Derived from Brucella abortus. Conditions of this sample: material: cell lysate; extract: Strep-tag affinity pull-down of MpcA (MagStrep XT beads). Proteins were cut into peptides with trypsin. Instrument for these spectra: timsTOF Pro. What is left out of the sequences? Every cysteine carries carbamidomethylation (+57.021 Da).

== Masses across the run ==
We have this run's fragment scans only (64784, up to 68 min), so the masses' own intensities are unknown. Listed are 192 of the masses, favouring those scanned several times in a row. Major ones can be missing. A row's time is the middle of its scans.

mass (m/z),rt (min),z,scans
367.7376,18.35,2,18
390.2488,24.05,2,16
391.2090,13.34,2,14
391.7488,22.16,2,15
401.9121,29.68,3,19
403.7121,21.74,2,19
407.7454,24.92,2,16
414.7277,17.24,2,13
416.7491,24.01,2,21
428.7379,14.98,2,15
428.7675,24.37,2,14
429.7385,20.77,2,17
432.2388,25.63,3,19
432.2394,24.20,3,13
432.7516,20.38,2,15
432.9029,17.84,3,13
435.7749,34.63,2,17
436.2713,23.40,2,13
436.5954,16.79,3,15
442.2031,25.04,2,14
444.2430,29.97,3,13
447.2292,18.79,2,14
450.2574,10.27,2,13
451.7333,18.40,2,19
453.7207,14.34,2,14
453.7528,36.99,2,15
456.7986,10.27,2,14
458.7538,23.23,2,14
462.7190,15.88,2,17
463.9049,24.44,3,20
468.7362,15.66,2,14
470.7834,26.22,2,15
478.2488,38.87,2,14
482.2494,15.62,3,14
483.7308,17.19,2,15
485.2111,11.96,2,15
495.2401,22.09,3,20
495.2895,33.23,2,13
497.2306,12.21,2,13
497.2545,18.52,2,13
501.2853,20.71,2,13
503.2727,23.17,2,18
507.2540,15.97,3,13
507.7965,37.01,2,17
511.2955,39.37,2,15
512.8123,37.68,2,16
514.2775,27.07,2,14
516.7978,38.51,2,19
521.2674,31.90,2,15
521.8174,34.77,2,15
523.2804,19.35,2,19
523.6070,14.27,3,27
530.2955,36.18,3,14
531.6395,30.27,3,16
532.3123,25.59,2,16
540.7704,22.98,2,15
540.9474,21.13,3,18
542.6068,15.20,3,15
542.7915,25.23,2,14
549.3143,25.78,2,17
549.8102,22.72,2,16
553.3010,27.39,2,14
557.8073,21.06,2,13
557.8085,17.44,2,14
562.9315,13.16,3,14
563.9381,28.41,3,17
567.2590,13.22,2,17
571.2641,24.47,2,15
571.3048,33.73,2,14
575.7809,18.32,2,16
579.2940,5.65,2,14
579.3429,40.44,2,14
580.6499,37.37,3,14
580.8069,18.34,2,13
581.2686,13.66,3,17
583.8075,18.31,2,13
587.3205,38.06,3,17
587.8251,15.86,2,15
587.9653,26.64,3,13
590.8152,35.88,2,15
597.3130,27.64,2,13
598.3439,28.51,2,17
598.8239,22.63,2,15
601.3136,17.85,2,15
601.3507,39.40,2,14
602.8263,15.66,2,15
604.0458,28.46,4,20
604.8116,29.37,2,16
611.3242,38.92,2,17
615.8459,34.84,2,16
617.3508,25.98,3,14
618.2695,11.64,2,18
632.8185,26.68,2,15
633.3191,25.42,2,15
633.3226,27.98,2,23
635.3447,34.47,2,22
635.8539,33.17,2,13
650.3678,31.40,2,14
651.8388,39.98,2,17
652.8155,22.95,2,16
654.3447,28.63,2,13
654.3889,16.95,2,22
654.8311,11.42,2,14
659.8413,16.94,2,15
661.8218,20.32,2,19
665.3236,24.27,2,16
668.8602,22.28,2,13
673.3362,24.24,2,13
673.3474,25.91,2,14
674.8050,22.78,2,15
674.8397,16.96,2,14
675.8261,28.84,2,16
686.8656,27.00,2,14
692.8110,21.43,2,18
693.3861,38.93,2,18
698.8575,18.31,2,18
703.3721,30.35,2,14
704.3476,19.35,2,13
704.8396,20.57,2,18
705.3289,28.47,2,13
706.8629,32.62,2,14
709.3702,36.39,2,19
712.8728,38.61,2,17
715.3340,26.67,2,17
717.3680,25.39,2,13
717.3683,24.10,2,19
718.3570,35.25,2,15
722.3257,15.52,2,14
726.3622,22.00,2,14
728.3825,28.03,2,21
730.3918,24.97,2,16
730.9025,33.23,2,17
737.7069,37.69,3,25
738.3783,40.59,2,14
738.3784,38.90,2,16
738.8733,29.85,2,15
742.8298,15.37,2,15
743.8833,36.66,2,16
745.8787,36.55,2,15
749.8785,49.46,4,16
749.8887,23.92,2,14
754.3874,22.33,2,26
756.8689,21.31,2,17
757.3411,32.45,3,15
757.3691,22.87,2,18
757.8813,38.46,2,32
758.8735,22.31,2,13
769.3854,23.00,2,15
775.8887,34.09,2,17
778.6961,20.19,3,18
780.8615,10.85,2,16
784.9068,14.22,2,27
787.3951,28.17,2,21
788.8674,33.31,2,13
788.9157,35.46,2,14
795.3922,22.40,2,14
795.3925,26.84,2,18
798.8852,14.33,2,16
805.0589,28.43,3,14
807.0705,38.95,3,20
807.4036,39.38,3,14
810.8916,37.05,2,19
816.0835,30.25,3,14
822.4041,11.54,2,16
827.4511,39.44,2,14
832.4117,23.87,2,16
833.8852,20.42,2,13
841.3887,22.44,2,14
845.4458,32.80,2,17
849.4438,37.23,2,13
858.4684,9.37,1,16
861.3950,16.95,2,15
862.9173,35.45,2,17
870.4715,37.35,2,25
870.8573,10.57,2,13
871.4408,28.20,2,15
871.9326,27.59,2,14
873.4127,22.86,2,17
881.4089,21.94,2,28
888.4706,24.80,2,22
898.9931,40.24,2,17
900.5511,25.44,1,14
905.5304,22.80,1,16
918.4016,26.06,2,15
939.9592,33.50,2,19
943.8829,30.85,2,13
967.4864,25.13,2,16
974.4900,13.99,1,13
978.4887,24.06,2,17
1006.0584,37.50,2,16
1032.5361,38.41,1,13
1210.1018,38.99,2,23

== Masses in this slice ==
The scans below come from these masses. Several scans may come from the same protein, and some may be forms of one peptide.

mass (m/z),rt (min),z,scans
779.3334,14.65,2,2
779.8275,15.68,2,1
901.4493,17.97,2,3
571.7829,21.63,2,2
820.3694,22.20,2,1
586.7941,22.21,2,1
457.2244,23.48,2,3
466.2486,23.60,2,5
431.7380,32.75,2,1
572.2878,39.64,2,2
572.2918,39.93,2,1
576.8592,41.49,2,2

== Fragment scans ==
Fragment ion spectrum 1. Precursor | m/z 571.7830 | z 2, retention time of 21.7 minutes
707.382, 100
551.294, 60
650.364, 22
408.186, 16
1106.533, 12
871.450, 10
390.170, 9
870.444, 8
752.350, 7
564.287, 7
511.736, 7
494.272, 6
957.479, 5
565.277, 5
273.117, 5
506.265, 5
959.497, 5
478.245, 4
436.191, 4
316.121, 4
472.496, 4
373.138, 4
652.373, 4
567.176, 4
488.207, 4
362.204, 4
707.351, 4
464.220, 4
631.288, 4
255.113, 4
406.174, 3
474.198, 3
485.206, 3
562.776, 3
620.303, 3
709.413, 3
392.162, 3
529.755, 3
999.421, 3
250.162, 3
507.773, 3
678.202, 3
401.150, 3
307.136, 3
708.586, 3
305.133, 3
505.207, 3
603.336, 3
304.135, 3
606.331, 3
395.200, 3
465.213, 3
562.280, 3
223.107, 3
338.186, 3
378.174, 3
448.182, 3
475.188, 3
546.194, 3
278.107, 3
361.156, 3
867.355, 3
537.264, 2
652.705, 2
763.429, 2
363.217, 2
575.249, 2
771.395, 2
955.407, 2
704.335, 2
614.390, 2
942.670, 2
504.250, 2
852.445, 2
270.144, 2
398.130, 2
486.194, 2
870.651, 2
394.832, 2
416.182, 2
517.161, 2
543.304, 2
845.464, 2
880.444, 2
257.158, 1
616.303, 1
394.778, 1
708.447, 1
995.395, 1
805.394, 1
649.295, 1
Possible sequences:
- GGASYGVGVGYR [0.99]
Fragment annotation: 707.382 is y_7, 551.294 is y_5, 650.364 is y_6, 408.186 is a_5, 870.444 is y_8, 494.272 is y_4, 957.479 is y_9, 273.117 is b_4, 436.191 is b_5, 631.288 is b_8-H2O, 255.113 is b_4-H2O, 562.776 is parent-H2O²⁺, 395.200 is y_3, 338.186 is y_2, 378.174 is y_3-NH3, 475.188 is b_6-H2O, 805.394 is b_10, 649.295 is b_8

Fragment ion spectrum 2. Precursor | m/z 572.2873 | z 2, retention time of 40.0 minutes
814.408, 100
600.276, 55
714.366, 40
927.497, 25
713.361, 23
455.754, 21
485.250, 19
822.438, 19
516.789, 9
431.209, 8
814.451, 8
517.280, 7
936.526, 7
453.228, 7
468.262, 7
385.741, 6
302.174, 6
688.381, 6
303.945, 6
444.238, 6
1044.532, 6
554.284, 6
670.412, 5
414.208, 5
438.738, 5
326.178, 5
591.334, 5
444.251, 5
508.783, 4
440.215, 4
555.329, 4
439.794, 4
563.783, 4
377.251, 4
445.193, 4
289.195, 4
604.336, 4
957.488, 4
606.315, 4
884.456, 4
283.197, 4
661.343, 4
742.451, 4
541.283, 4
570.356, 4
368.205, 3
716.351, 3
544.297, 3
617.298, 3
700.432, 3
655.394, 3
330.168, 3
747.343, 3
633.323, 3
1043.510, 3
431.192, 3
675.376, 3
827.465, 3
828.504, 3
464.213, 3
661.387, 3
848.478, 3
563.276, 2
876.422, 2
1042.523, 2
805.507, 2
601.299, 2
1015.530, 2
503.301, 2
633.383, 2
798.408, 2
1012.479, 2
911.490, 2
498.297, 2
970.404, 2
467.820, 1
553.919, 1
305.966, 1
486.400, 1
Possible sequences:
- TDLTLDYFR [0.99]
Fragment annotation: 814.408 is y_6, 600.276 is y_4, 927.497 is y_7, 713.361 is y_5, 485.250 is y_3, 431.209 is b_4, 302.174 is a_3, 563.783 is parent-NH3²⁺, 544.297 is b_5, 330.168 is b_3, 563.276 is parent-H2O²⁺, 1042.523 is y_8

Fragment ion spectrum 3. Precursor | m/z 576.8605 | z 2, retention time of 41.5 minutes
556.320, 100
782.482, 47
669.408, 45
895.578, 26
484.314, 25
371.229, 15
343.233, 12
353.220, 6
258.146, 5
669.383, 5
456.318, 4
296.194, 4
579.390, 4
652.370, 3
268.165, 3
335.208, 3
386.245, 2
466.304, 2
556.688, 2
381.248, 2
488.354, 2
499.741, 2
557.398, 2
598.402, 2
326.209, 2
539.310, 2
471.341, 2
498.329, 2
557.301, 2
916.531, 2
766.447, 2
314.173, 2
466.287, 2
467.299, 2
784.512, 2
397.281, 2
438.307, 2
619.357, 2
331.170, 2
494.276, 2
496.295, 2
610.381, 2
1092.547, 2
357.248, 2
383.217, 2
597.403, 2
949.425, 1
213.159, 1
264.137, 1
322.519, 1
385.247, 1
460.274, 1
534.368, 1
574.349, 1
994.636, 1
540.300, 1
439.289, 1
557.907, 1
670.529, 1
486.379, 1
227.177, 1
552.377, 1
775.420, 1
Possible sequences:
- SAVILLPGLNR [0.99]
Fragment annotation: 556.320 is y_5, 782.482 is y_7, 669.408 is y_6, 895.578 is y_8, 484.314 is b_5, 371.229 is b_4, 343.233 is a_4, 353.220 is b_4-H2O, 258.146 is b_3, 456.318 is a_5, 579.390 is b_6-H2O, 652.370 is y_6-NH3, 268.165 is internal LPG, 335.208 is y_6²⁺, 466.304 is b_5-H2O, 381.248 is internal LLPG, 397.281 is internal AVIL, 597.403 is b_6, 213.159 is internal VI, 994.636 is y_9, 227.177 is internal IL

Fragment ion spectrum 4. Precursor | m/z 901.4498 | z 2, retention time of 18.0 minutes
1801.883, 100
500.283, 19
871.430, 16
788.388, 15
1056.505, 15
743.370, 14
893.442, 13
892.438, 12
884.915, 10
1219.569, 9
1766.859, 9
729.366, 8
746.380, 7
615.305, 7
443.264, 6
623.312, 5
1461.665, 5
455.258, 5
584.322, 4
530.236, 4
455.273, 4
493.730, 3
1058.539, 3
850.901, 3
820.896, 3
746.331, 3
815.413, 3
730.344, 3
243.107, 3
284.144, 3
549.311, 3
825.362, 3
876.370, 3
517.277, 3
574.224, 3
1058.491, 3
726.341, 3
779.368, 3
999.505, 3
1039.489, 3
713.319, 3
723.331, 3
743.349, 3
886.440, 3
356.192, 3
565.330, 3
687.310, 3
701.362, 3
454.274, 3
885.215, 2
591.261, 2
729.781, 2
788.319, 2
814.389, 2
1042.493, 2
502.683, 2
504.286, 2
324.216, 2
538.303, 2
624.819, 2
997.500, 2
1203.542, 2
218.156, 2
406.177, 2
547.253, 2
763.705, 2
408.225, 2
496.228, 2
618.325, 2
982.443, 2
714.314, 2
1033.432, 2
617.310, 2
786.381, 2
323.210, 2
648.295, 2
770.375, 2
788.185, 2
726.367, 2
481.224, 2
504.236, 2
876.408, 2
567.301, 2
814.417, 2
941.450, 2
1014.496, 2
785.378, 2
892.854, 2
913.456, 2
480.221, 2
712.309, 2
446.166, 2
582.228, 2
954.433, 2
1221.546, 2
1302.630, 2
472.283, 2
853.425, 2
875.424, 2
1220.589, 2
Possible sequences:
- QVINQYGQGAGADGPQAK [0.99]
Fragment annotation: 1801.883 is parent, 500.283 is y_5, 871.430 is y_10, 1056.505 is y_12, 743.370 is y_8, 892.438 is parent-H2O²⁺, 1219.569 is y_13, 729.366 is b_6-NH3, 746.380 is b_6, 615.305 is y_6, 443.264 is y_4, 1461.665 is y_15, 455.258 is b_4, 243.107 is internal GQG, 726.341 is y_8-NH3, 779.368 is y_16-NH3²⁺, 999.505 is y_11, 1039.489 is y_12-NH3, 356.192 is internal INQ, 1042.493 is b_10-NH3, 982.443 is y_11-NH3, 786.381 is b_7-NH3, 323.210 is b_3-H2O, 814.417 is y_9, 913.456 is b_8-H2O, 1302.630 is b_13, 853.425 is y_10-H2O

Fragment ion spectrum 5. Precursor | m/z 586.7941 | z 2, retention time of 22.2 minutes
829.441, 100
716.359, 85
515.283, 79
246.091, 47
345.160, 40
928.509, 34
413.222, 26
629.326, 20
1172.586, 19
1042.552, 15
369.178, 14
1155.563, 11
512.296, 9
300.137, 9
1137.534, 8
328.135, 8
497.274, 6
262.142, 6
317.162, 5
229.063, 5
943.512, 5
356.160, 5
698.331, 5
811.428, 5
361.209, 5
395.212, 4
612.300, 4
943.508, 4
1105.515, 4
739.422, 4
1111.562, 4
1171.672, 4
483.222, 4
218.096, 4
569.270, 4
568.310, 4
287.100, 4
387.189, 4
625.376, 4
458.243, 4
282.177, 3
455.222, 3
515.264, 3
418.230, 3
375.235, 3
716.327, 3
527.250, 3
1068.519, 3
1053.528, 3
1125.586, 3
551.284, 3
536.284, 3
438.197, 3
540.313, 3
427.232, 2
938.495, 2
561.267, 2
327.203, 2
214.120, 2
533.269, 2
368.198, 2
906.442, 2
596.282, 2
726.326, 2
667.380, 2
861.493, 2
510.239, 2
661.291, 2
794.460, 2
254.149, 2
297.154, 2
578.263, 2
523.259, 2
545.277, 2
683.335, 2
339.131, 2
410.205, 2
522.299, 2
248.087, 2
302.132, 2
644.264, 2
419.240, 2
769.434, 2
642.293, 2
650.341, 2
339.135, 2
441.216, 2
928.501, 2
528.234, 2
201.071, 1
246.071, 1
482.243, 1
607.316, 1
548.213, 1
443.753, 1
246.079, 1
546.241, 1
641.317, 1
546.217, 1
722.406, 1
Possible sequences:
- DNGFNIHTVR [0.90]
Fragment annotation: 1172.586 is parent, 512.296 is y_4, 943.512 is y_8, 361.209 is y_6-H2O²⁺, 739.422 is y_6, 287.100 is b_3, 625.376 is y_5, 375.235 is y_3, 661.291 is b_6, 644.264 is b_6-NH3, 548.213 is b_5, 443.753 is y_7²⁺, 722.406 is y_6-NH3
Further peaks fit a co-eluting peptide: MNVISNPGVDK (2+), giving 246.091 is b_2, 262.142 is y_2, 345.160 is b_3, 418.230 is y_4, 458.243 is b_4, 515.283 is y_5, 545.277 is b_5, 629.326 is y_6, 716.359 is y_7, 829.441 is y_8, 928.509 is y_9, 1042.552 is y_10

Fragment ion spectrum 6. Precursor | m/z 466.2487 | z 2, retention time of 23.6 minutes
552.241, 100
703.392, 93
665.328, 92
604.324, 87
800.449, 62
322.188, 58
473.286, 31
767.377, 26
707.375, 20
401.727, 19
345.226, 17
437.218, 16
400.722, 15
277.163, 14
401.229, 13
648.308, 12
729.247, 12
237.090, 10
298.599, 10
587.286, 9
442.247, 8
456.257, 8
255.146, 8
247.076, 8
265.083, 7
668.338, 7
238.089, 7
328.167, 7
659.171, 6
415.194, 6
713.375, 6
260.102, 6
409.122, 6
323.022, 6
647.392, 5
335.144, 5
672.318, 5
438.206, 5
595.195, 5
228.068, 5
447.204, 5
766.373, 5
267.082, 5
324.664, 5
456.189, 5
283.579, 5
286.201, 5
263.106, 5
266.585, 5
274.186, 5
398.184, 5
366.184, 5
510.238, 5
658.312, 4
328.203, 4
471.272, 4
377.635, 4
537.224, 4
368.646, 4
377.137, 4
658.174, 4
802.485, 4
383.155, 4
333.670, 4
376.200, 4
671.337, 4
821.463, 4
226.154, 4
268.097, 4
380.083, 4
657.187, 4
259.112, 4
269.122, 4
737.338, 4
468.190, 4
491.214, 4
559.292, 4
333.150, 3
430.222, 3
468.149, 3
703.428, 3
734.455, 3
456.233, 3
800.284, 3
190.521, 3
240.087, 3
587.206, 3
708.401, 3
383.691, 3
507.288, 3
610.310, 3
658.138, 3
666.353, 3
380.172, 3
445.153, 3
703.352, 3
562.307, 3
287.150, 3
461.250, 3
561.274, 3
Possible sequences:
- MPVMQAVR [0.99]
Fragment annotation: 703.392 is y_6, 604.324 is y_5, 800.449 is y_7, 473.286 is y_4, 345.226 is y_3, 400.722 is y_7²⁺, 587.286 is y_5-NH3, 456.257 is y_4-NH3, 328.167 is b_3, 274.186 is y_2, 658.312 is b_6, 328.203 is y_3-NH3

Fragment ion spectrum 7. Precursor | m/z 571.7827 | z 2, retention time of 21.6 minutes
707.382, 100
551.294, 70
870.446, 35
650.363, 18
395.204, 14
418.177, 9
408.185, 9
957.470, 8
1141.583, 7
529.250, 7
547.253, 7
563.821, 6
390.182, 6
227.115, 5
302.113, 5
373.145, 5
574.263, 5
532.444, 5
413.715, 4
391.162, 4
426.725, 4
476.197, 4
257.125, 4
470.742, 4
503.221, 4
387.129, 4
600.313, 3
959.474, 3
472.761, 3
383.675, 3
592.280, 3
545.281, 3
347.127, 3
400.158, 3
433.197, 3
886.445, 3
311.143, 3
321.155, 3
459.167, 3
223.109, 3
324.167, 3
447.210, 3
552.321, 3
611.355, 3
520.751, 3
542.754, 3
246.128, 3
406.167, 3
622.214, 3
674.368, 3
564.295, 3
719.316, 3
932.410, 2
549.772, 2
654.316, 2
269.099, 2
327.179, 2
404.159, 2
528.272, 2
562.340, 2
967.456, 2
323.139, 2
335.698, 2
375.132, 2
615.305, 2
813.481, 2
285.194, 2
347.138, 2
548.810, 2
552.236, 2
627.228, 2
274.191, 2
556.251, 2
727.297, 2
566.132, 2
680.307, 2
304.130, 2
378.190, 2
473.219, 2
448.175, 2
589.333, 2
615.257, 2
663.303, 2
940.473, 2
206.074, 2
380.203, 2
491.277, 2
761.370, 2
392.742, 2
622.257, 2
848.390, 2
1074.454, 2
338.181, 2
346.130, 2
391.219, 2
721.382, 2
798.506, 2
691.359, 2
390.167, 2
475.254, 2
Same precursor as scan 1 and at about the same time. Shared peaks include scan 1's y_2, y_3, y_5, y_6, y_7, y_8 and y_9.
Possible sequences:
- GGASYGVGVGYR [0.99]
Fragment annotation: 707.382 is y_7, 551.294 is y_5, 870.446 is y_8, 650.363 is y_6, 395.204 is y_3, 418.177 is b_5-H2O, 957.470 is y_9, 574.263 is b_7-H2O, 592.280 is b_7, 321.155 is y_2-NH3, 338.181 is y_2

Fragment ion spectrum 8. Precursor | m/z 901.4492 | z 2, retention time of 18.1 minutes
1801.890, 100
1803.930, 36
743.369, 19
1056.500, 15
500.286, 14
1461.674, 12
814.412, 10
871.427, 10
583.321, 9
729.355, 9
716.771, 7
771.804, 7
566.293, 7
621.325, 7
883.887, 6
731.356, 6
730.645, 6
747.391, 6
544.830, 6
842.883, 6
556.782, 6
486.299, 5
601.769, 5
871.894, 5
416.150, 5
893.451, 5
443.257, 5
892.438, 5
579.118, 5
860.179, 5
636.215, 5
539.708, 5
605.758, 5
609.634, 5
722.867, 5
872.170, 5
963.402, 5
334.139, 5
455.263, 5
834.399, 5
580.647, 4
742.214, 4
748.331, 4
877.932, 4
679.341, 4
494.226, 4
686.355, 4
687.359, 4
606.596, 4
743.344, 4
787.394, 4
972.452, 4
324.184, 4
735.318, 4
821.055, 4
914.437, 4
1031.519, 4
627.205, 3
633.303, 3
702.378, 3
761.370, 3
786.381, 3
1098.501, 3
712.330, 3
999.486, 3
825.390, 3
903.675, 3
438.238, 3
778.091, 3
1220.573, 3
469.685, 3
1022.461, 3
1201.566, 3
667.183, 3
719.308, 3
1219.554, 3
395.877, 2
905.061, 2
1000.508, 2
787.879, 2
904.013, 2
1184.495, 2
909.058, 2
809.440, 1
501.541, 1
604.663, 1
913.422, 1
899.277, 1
Same precursor as scan 4 and at about the same time. The peaks in common include that scan's y_5, y_8, y_9, y_10, y_11, y_12, y_13 and y_15.
Possible sequences:
- QVINQYGQGAGADGPQAK [0.99]
Fragment annotation: 1801.890 is parent, 743.369 is y_8, 1056.500 is y_12, 500.286 is y_5, 1461.674 is y_15, 814.412 is y_9, 871.427 is y_10, 583.321 is b_5, 729.355 is b_6-NH3, 566.293 is b_5-NH3, 601.769 is y_13-NH3²⁺, 443.257 is y_4, 892.438 is parent-H2O²⁺, 455.263 is b_4, 686.355 is y_7, 914.437 is b_8-NH3, 786.381 is b_7-NH3, 999.486 is y_11, 438.238 is b_4-NH3, 1201.566 is y_13-H2O, 1219.554 is y_13, 787.879 is y_16²⁺

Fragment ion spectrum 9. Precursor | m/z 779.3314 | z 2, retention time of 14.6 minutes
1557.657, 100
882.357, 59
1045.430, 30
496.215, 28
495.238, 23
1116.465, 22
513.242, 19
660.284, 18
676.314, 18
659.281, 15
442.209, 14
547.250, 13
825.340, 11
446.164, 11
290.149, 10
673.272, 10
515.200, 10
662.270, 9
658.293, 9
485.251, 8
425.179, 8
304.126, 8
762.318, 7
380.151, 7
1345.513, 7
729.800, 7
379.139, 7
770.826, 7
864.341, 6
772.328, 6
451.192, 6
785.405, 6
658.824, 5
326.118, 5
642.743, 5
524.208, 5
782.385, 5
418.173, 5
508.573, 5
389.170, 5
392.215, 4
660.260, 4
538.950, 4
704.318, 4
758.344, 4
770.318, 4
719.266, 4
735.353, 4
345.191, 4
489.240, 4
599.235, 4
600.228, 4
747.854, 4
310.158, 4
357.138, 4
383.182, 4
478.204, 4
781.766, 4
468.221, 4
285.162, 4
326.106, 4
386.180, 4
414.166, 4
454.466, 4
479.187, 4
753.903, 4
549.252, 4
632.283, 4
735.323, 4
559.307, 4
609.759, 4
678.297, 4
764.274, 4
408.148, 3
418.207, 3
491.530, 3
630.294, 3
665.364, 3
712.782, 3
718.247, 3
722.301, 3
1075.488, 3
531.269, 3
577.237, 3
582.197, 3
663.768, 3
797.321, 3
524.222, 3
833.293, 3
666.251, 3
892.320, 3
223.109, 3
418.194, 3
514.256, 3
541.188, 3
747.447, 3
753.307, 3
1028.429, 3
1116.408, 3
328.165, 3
Possible sequences:
- VNGGNAYGYDEQDR [0.99]
Fragment annotation: 1557.657 is parent, 882.357 is y_7, 1045.430 is y_8, 496.215 is b_6-NH3, 495.238 is b_6-H2O, 1116.465 is y_9, 513.242 is b_6, 676.314 is b_7, 659.281 is b_7-NH3, 442.209 is b_5, 547.250 is y_4, 825.340 is y_6, 290.149 is y_2, 662.270 is y_5, 658.293 is b_7-H2O, 485.251 is a_6, 425.179 is b_5-NH3, 729.800 is y_13²⁺, 770.826 is parent-NH3²⁺, 864.341 is y_7-H2O, 770.318 is parent-H2O²⁺, 310.158 is b_4-H2O, 418.207 is y_3, 663.768 is y_12-H2O²⁺, 328.165 is b_4

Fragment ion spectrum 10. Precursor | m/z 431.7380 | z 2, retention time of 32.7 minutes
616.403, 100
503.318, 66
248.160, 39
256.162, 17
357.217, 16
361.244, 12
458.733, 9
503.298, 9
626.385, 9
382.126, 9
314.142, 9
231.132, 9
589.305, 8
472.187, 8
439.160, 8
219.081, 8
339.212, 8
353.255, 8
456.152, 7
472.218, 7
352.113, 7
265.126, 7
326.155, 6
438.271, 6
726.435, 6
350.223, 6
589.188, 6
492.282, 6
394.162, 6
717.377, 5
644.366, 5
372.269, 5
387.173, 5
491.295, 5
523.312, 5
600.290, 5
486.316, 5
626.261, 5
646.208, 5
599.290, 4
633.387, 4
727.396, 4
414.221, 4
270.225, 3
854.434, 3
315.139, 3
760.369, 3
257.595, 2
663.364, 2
Possible sequences:
- DMIAALTK [0.98]
Fragment annotation: 616.403 is y_6, 503.318 is y_5, 248.160 is y_2, 361.244 is y_3, 231.132 is y_2-NH3, 219.081 is a_2

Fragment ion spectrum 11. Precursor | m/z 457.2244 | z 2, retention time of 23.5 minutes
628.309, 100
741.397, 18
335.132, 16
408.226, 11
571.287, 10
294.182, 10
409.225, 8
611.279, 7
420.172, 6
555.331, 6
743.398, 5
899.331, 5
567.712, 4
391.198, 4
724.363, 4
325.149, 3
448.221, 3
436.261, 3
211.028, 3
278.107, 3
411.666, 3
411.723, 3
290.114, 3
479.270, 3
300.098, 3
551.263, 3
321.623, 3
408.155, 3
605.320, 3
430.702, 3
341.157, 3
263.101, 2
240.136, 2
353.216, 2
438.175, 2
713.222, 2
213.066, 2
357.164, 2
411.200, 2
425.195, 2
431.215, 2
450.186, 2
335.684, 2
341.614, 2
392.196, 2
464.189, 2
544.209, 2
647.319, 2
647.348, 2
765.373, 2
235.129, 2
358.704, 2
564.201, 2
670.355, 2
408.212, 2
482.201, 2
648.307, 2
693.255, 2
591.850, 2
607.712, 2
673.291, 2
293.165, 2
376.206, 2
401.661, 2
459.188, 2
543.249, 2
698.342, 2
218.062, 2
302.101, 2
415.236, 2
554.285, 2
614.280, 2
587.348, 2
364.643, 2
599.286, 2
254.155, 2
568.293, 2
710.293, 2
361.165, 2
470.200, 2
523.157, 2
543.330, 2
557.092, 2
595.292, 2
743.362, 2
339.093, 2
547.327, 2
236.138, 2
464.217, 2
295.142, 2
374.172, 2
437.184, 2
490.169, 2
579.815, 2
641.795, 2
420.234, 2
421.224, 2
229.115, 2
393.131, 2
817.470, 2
Possible sequences:
- GDIGYNFK [0.99]
Fragment annotation: 628.309 is y_5, 741.397 is y_6, 408.226 is y_3, 571.287 is y_4, 294.182 is y_2, 611.279 is y_5-NH3, 391.198 is y_3-NH3, 724.363 is y_6-NH3, 325.149 is b_4-H2O, 448.221 is parent-H2O²⁺

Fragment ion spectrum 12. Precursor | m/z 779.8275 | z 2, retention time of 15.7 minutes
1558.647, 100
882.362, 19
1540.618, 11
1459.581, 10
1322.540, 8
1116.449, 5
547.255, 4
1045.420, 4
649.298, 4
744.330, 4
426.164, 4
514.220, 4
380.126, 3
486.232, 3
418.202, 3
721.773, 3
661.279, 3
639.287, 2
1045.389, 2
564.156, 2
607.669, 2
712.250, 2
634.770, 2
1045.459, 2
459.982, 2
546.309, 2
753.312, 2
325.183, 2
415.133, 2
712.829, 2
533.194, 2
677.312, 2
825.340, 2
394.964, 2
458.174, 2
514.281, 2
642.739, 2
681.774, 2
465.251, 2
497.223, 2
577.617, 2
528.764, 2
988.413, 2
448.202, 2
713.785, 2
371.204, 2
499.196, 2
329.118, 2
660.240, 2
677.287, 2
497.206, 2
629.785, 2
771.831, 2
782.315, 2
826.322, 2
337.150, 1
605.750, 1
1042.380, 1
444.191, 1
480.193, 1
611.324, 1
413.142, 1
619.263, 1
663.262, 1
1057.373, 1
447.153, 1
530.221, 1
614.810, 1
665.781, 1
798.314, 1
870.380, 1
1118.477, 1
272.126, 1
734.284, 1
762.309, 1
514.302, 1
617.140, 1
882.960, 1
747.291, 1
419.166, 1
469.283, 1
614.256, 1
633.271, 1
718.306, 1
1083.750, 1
Relative to scan 9, the neutral mass is about 0.99 Da heavier. Shared peaks include that scan's y_3, y_4, y_6, y_7, y_8 and y_9.
Possible sequences:
- VN[+0.9840]GGNAYGYDEQDR [0.95]
Fragment annotation: 1558.647 is parent, 882.362 is y_7, 1459.581 is y_13, 1116.449 is y_9, 547.255 is y_4, 1045.420 is y_8, 649.298 is a_7, 426.164 is b_5-NH3, 514.220 is b_6, 486.232 is a_6, 418.202 is y_3, 721.773 is y_13-NH3²⁺, 825.340 is y_6, 677.287 is b_7, 497.206 is b_6-NH3, 530.221 is y_4-NH3, 272.126 is b_3

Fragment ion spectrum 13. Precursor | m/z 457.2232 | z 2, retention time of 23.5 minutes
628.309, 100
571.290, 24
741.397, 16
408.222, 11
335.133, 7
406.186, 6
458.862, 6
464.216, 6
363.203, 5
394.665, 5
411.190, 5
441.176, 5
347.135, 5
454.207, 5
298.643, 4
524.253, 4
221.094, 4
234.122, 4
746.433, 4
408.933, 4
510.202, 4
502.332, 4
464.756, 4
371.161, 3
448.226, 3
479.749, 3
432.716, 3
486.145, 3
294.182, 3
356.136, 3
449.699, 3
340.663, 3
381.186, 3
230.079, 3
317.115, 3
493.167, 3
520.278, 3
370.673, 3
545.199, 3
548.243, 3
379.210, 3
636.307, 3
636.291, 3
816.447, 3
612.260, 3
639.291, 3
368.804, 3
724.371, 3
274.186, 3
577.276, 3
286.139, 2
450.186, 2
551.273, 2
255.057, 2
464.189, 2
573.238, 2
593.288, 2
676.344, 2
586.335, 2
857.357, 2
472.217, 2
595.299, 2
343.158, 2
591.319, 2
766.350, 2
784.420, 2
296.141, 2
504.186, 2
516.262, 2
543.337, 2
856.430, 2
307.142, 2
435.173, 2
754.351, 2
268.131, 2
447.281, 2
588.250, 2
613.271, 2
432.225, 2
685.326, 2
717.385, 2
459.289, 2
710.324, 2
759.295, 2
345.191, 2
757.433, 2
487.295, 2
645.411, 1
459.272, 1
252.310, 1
Same precursor as scan 11 and at about the same time. Recurring here: scan 11's y_2, y_3, y_4, y_5 and y_6.
Possible sequences:
- GDIGYNFK [0.99]
Fragment annotation: 628.309 is y_5, 571.290 is y_4, 741.397 is y_6, 408.222 is y_3, 335.133 is internal GYN, 221.094 is internal GY, 448.226 is parent-H2O²⁺, 294.182 is y_2, 724.371 is y_6-NH3, 286.139 is b_3, 343.158 is b_4, 856.430 is y_7, 268.131 is b_3-H2O

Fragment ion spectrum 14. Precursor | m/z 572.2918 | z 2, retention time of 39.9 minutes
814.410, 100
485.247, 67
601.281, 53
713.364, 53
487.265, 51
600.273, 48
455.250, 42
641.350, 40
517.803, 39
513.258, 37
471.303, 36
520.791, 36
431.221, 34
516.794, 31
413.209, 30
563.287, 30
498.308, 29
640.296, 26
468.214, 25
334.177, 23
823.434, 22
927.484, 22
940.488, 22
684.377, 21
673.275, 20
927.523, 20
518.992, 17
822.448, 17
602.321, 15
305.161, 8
Same precursor as scan 2 and at about the same time. Recurring here: that scan's y_3, y_4, y_5, y_6 and y_7.
Possible sequences:
- TDLTLDYFR [0.99]
Fragment annotation: 814.410 is y_6, 485.247 is y_3, 713.364 is y_5, 600.273 is y_4, 455.250 is y_7-H2O²⁺, 513.258 is y_8-NH3²⁺, 431.221 is b_4, 413.209 is b_4-H2O, 563.287 is parent-H2O²⁺, 927.484 is y_7, 305.161 is y_2-NH3

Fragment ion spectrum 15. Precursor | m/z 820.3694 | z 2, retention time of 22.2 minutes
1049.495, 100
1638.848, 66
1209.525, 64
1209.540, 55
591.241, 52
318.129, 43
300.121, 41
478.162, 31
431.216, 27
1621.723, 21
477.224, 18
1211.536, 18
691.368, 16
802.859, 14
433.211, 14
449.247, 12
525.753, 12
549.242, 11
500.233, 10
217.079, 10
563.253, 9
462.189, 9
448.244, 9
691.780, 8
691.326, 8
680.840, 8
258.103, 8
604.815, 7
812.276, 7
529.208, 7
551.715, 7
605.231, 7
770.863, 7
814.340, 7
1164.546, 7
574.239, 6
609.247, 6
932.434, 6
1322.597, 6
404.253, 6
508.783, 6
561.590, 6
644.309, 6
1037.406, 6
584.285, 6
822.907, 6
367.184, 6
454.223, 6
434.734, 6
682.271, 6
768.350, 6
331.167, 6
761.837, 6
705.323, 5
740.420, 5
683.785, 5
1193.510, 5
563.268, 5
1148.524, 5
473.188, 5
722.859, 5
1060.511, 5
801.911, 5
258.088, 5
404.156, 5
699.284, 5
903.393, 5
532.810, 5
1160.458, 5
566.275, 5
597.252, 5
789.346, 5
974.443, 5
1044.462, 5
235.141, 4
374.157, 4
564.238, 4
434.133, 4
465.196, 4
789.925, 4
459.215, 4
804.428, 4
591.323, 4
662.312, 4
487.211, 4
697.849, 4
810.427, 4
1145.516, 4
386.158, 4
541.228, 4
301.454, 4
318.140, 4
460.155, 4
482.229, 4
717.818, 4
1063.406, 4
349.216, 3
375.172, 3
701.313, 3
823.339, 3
Possible sequences:
- TSEICPTCTLQSDK [0.90]
Fragment annotation: 1049.495 is y_9, 1209.525 is y_10, 591.241 is b_5, 318.129 is b_3, 300.121 is b_3-H2O, 431.216 is b_4, 477.224 is y_4, 691.368 is y_6, 563.253 is a_5, 1322.597 is y_11, 331.167 is y_3-H2O, 789.346 is b_7, 459.215 is y_4-H2O, 1145.516 is b_10-H2O, 717.818 is y_12-NH3²⁺, 375.172 is internal CTL

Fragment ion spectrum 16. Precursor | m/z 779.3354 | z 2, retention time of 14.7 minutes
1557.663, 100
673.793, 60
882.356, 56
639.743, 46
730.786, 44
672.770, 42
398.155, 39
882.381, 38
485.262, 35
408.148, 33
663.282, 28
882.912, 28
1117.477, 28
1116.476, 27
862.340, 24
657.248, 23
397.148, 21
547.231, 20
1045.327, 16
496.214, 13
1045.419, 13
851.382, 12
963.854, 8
The same precursor as scan 9 and at about the same time. The peaks in common include scan 9's y_7, y_8 and y_9.
Possible sequences:
- VNGGNAYGYDEQDR [0.90]
Fragment annotation: 1557.663 is parent, 882.356 is y_7, 672.770 is y_12²⁺, 1117.477 is y_9+i, 1116.476 is y_9, 496.214 is b_6-NH3, 1045.419 is y_8

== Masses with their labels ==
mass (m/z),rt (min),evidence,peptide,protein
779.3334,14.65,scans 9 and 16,VNGGNAYGYDEQDR,BruAb2_0312
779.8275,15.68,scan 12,VN[+0.9840]GGNAYGYDEQDR,BruAb2_0312
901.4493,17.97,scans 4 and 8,QVINQYGQGAGADGPQAK,BruAb2_0312
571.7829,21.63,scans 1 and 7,GGASYGVGVGYR,BruAb2_0312
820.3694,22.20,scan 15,TSEICPTCTLQSDK,BruAb2_0312
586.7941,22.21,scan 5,DNGFNIHTVR,BruAb2_0312
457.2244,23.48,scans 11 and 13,GDIGYNFK,BruAb2_0312
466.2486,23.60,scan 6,MPVMQAVR,purQ
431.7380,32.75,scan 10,DMIAALTK,purQ
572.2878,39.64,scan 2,TDLTLDYFR,BruAb2_0312
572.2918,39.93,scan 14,TDLTLDYFR,BruAb2_0312
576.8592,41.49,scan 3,SAVILLPGLNR,purQ

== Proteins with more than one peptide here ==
- Scans 1, 2, 4, 5, 7, 8, 9, 11, 12, 13, 14, 15 and 16: 7 peptides of Uncharacterized protein BruAb2_0312 (BruAb2_0312, Q579D9). These scans cover residues 48-55, 88-99, 106-114, 187-200 and 235-276 of its 284 residues.
- Scans 3, 6 and 10: 3 peptides of Phosphoribosylformylglycinamidine synthase subunit PurQ (purQ, Q57DR5). These scans cover residues 3-13, 16-23 and 67-74 of its 223 residues.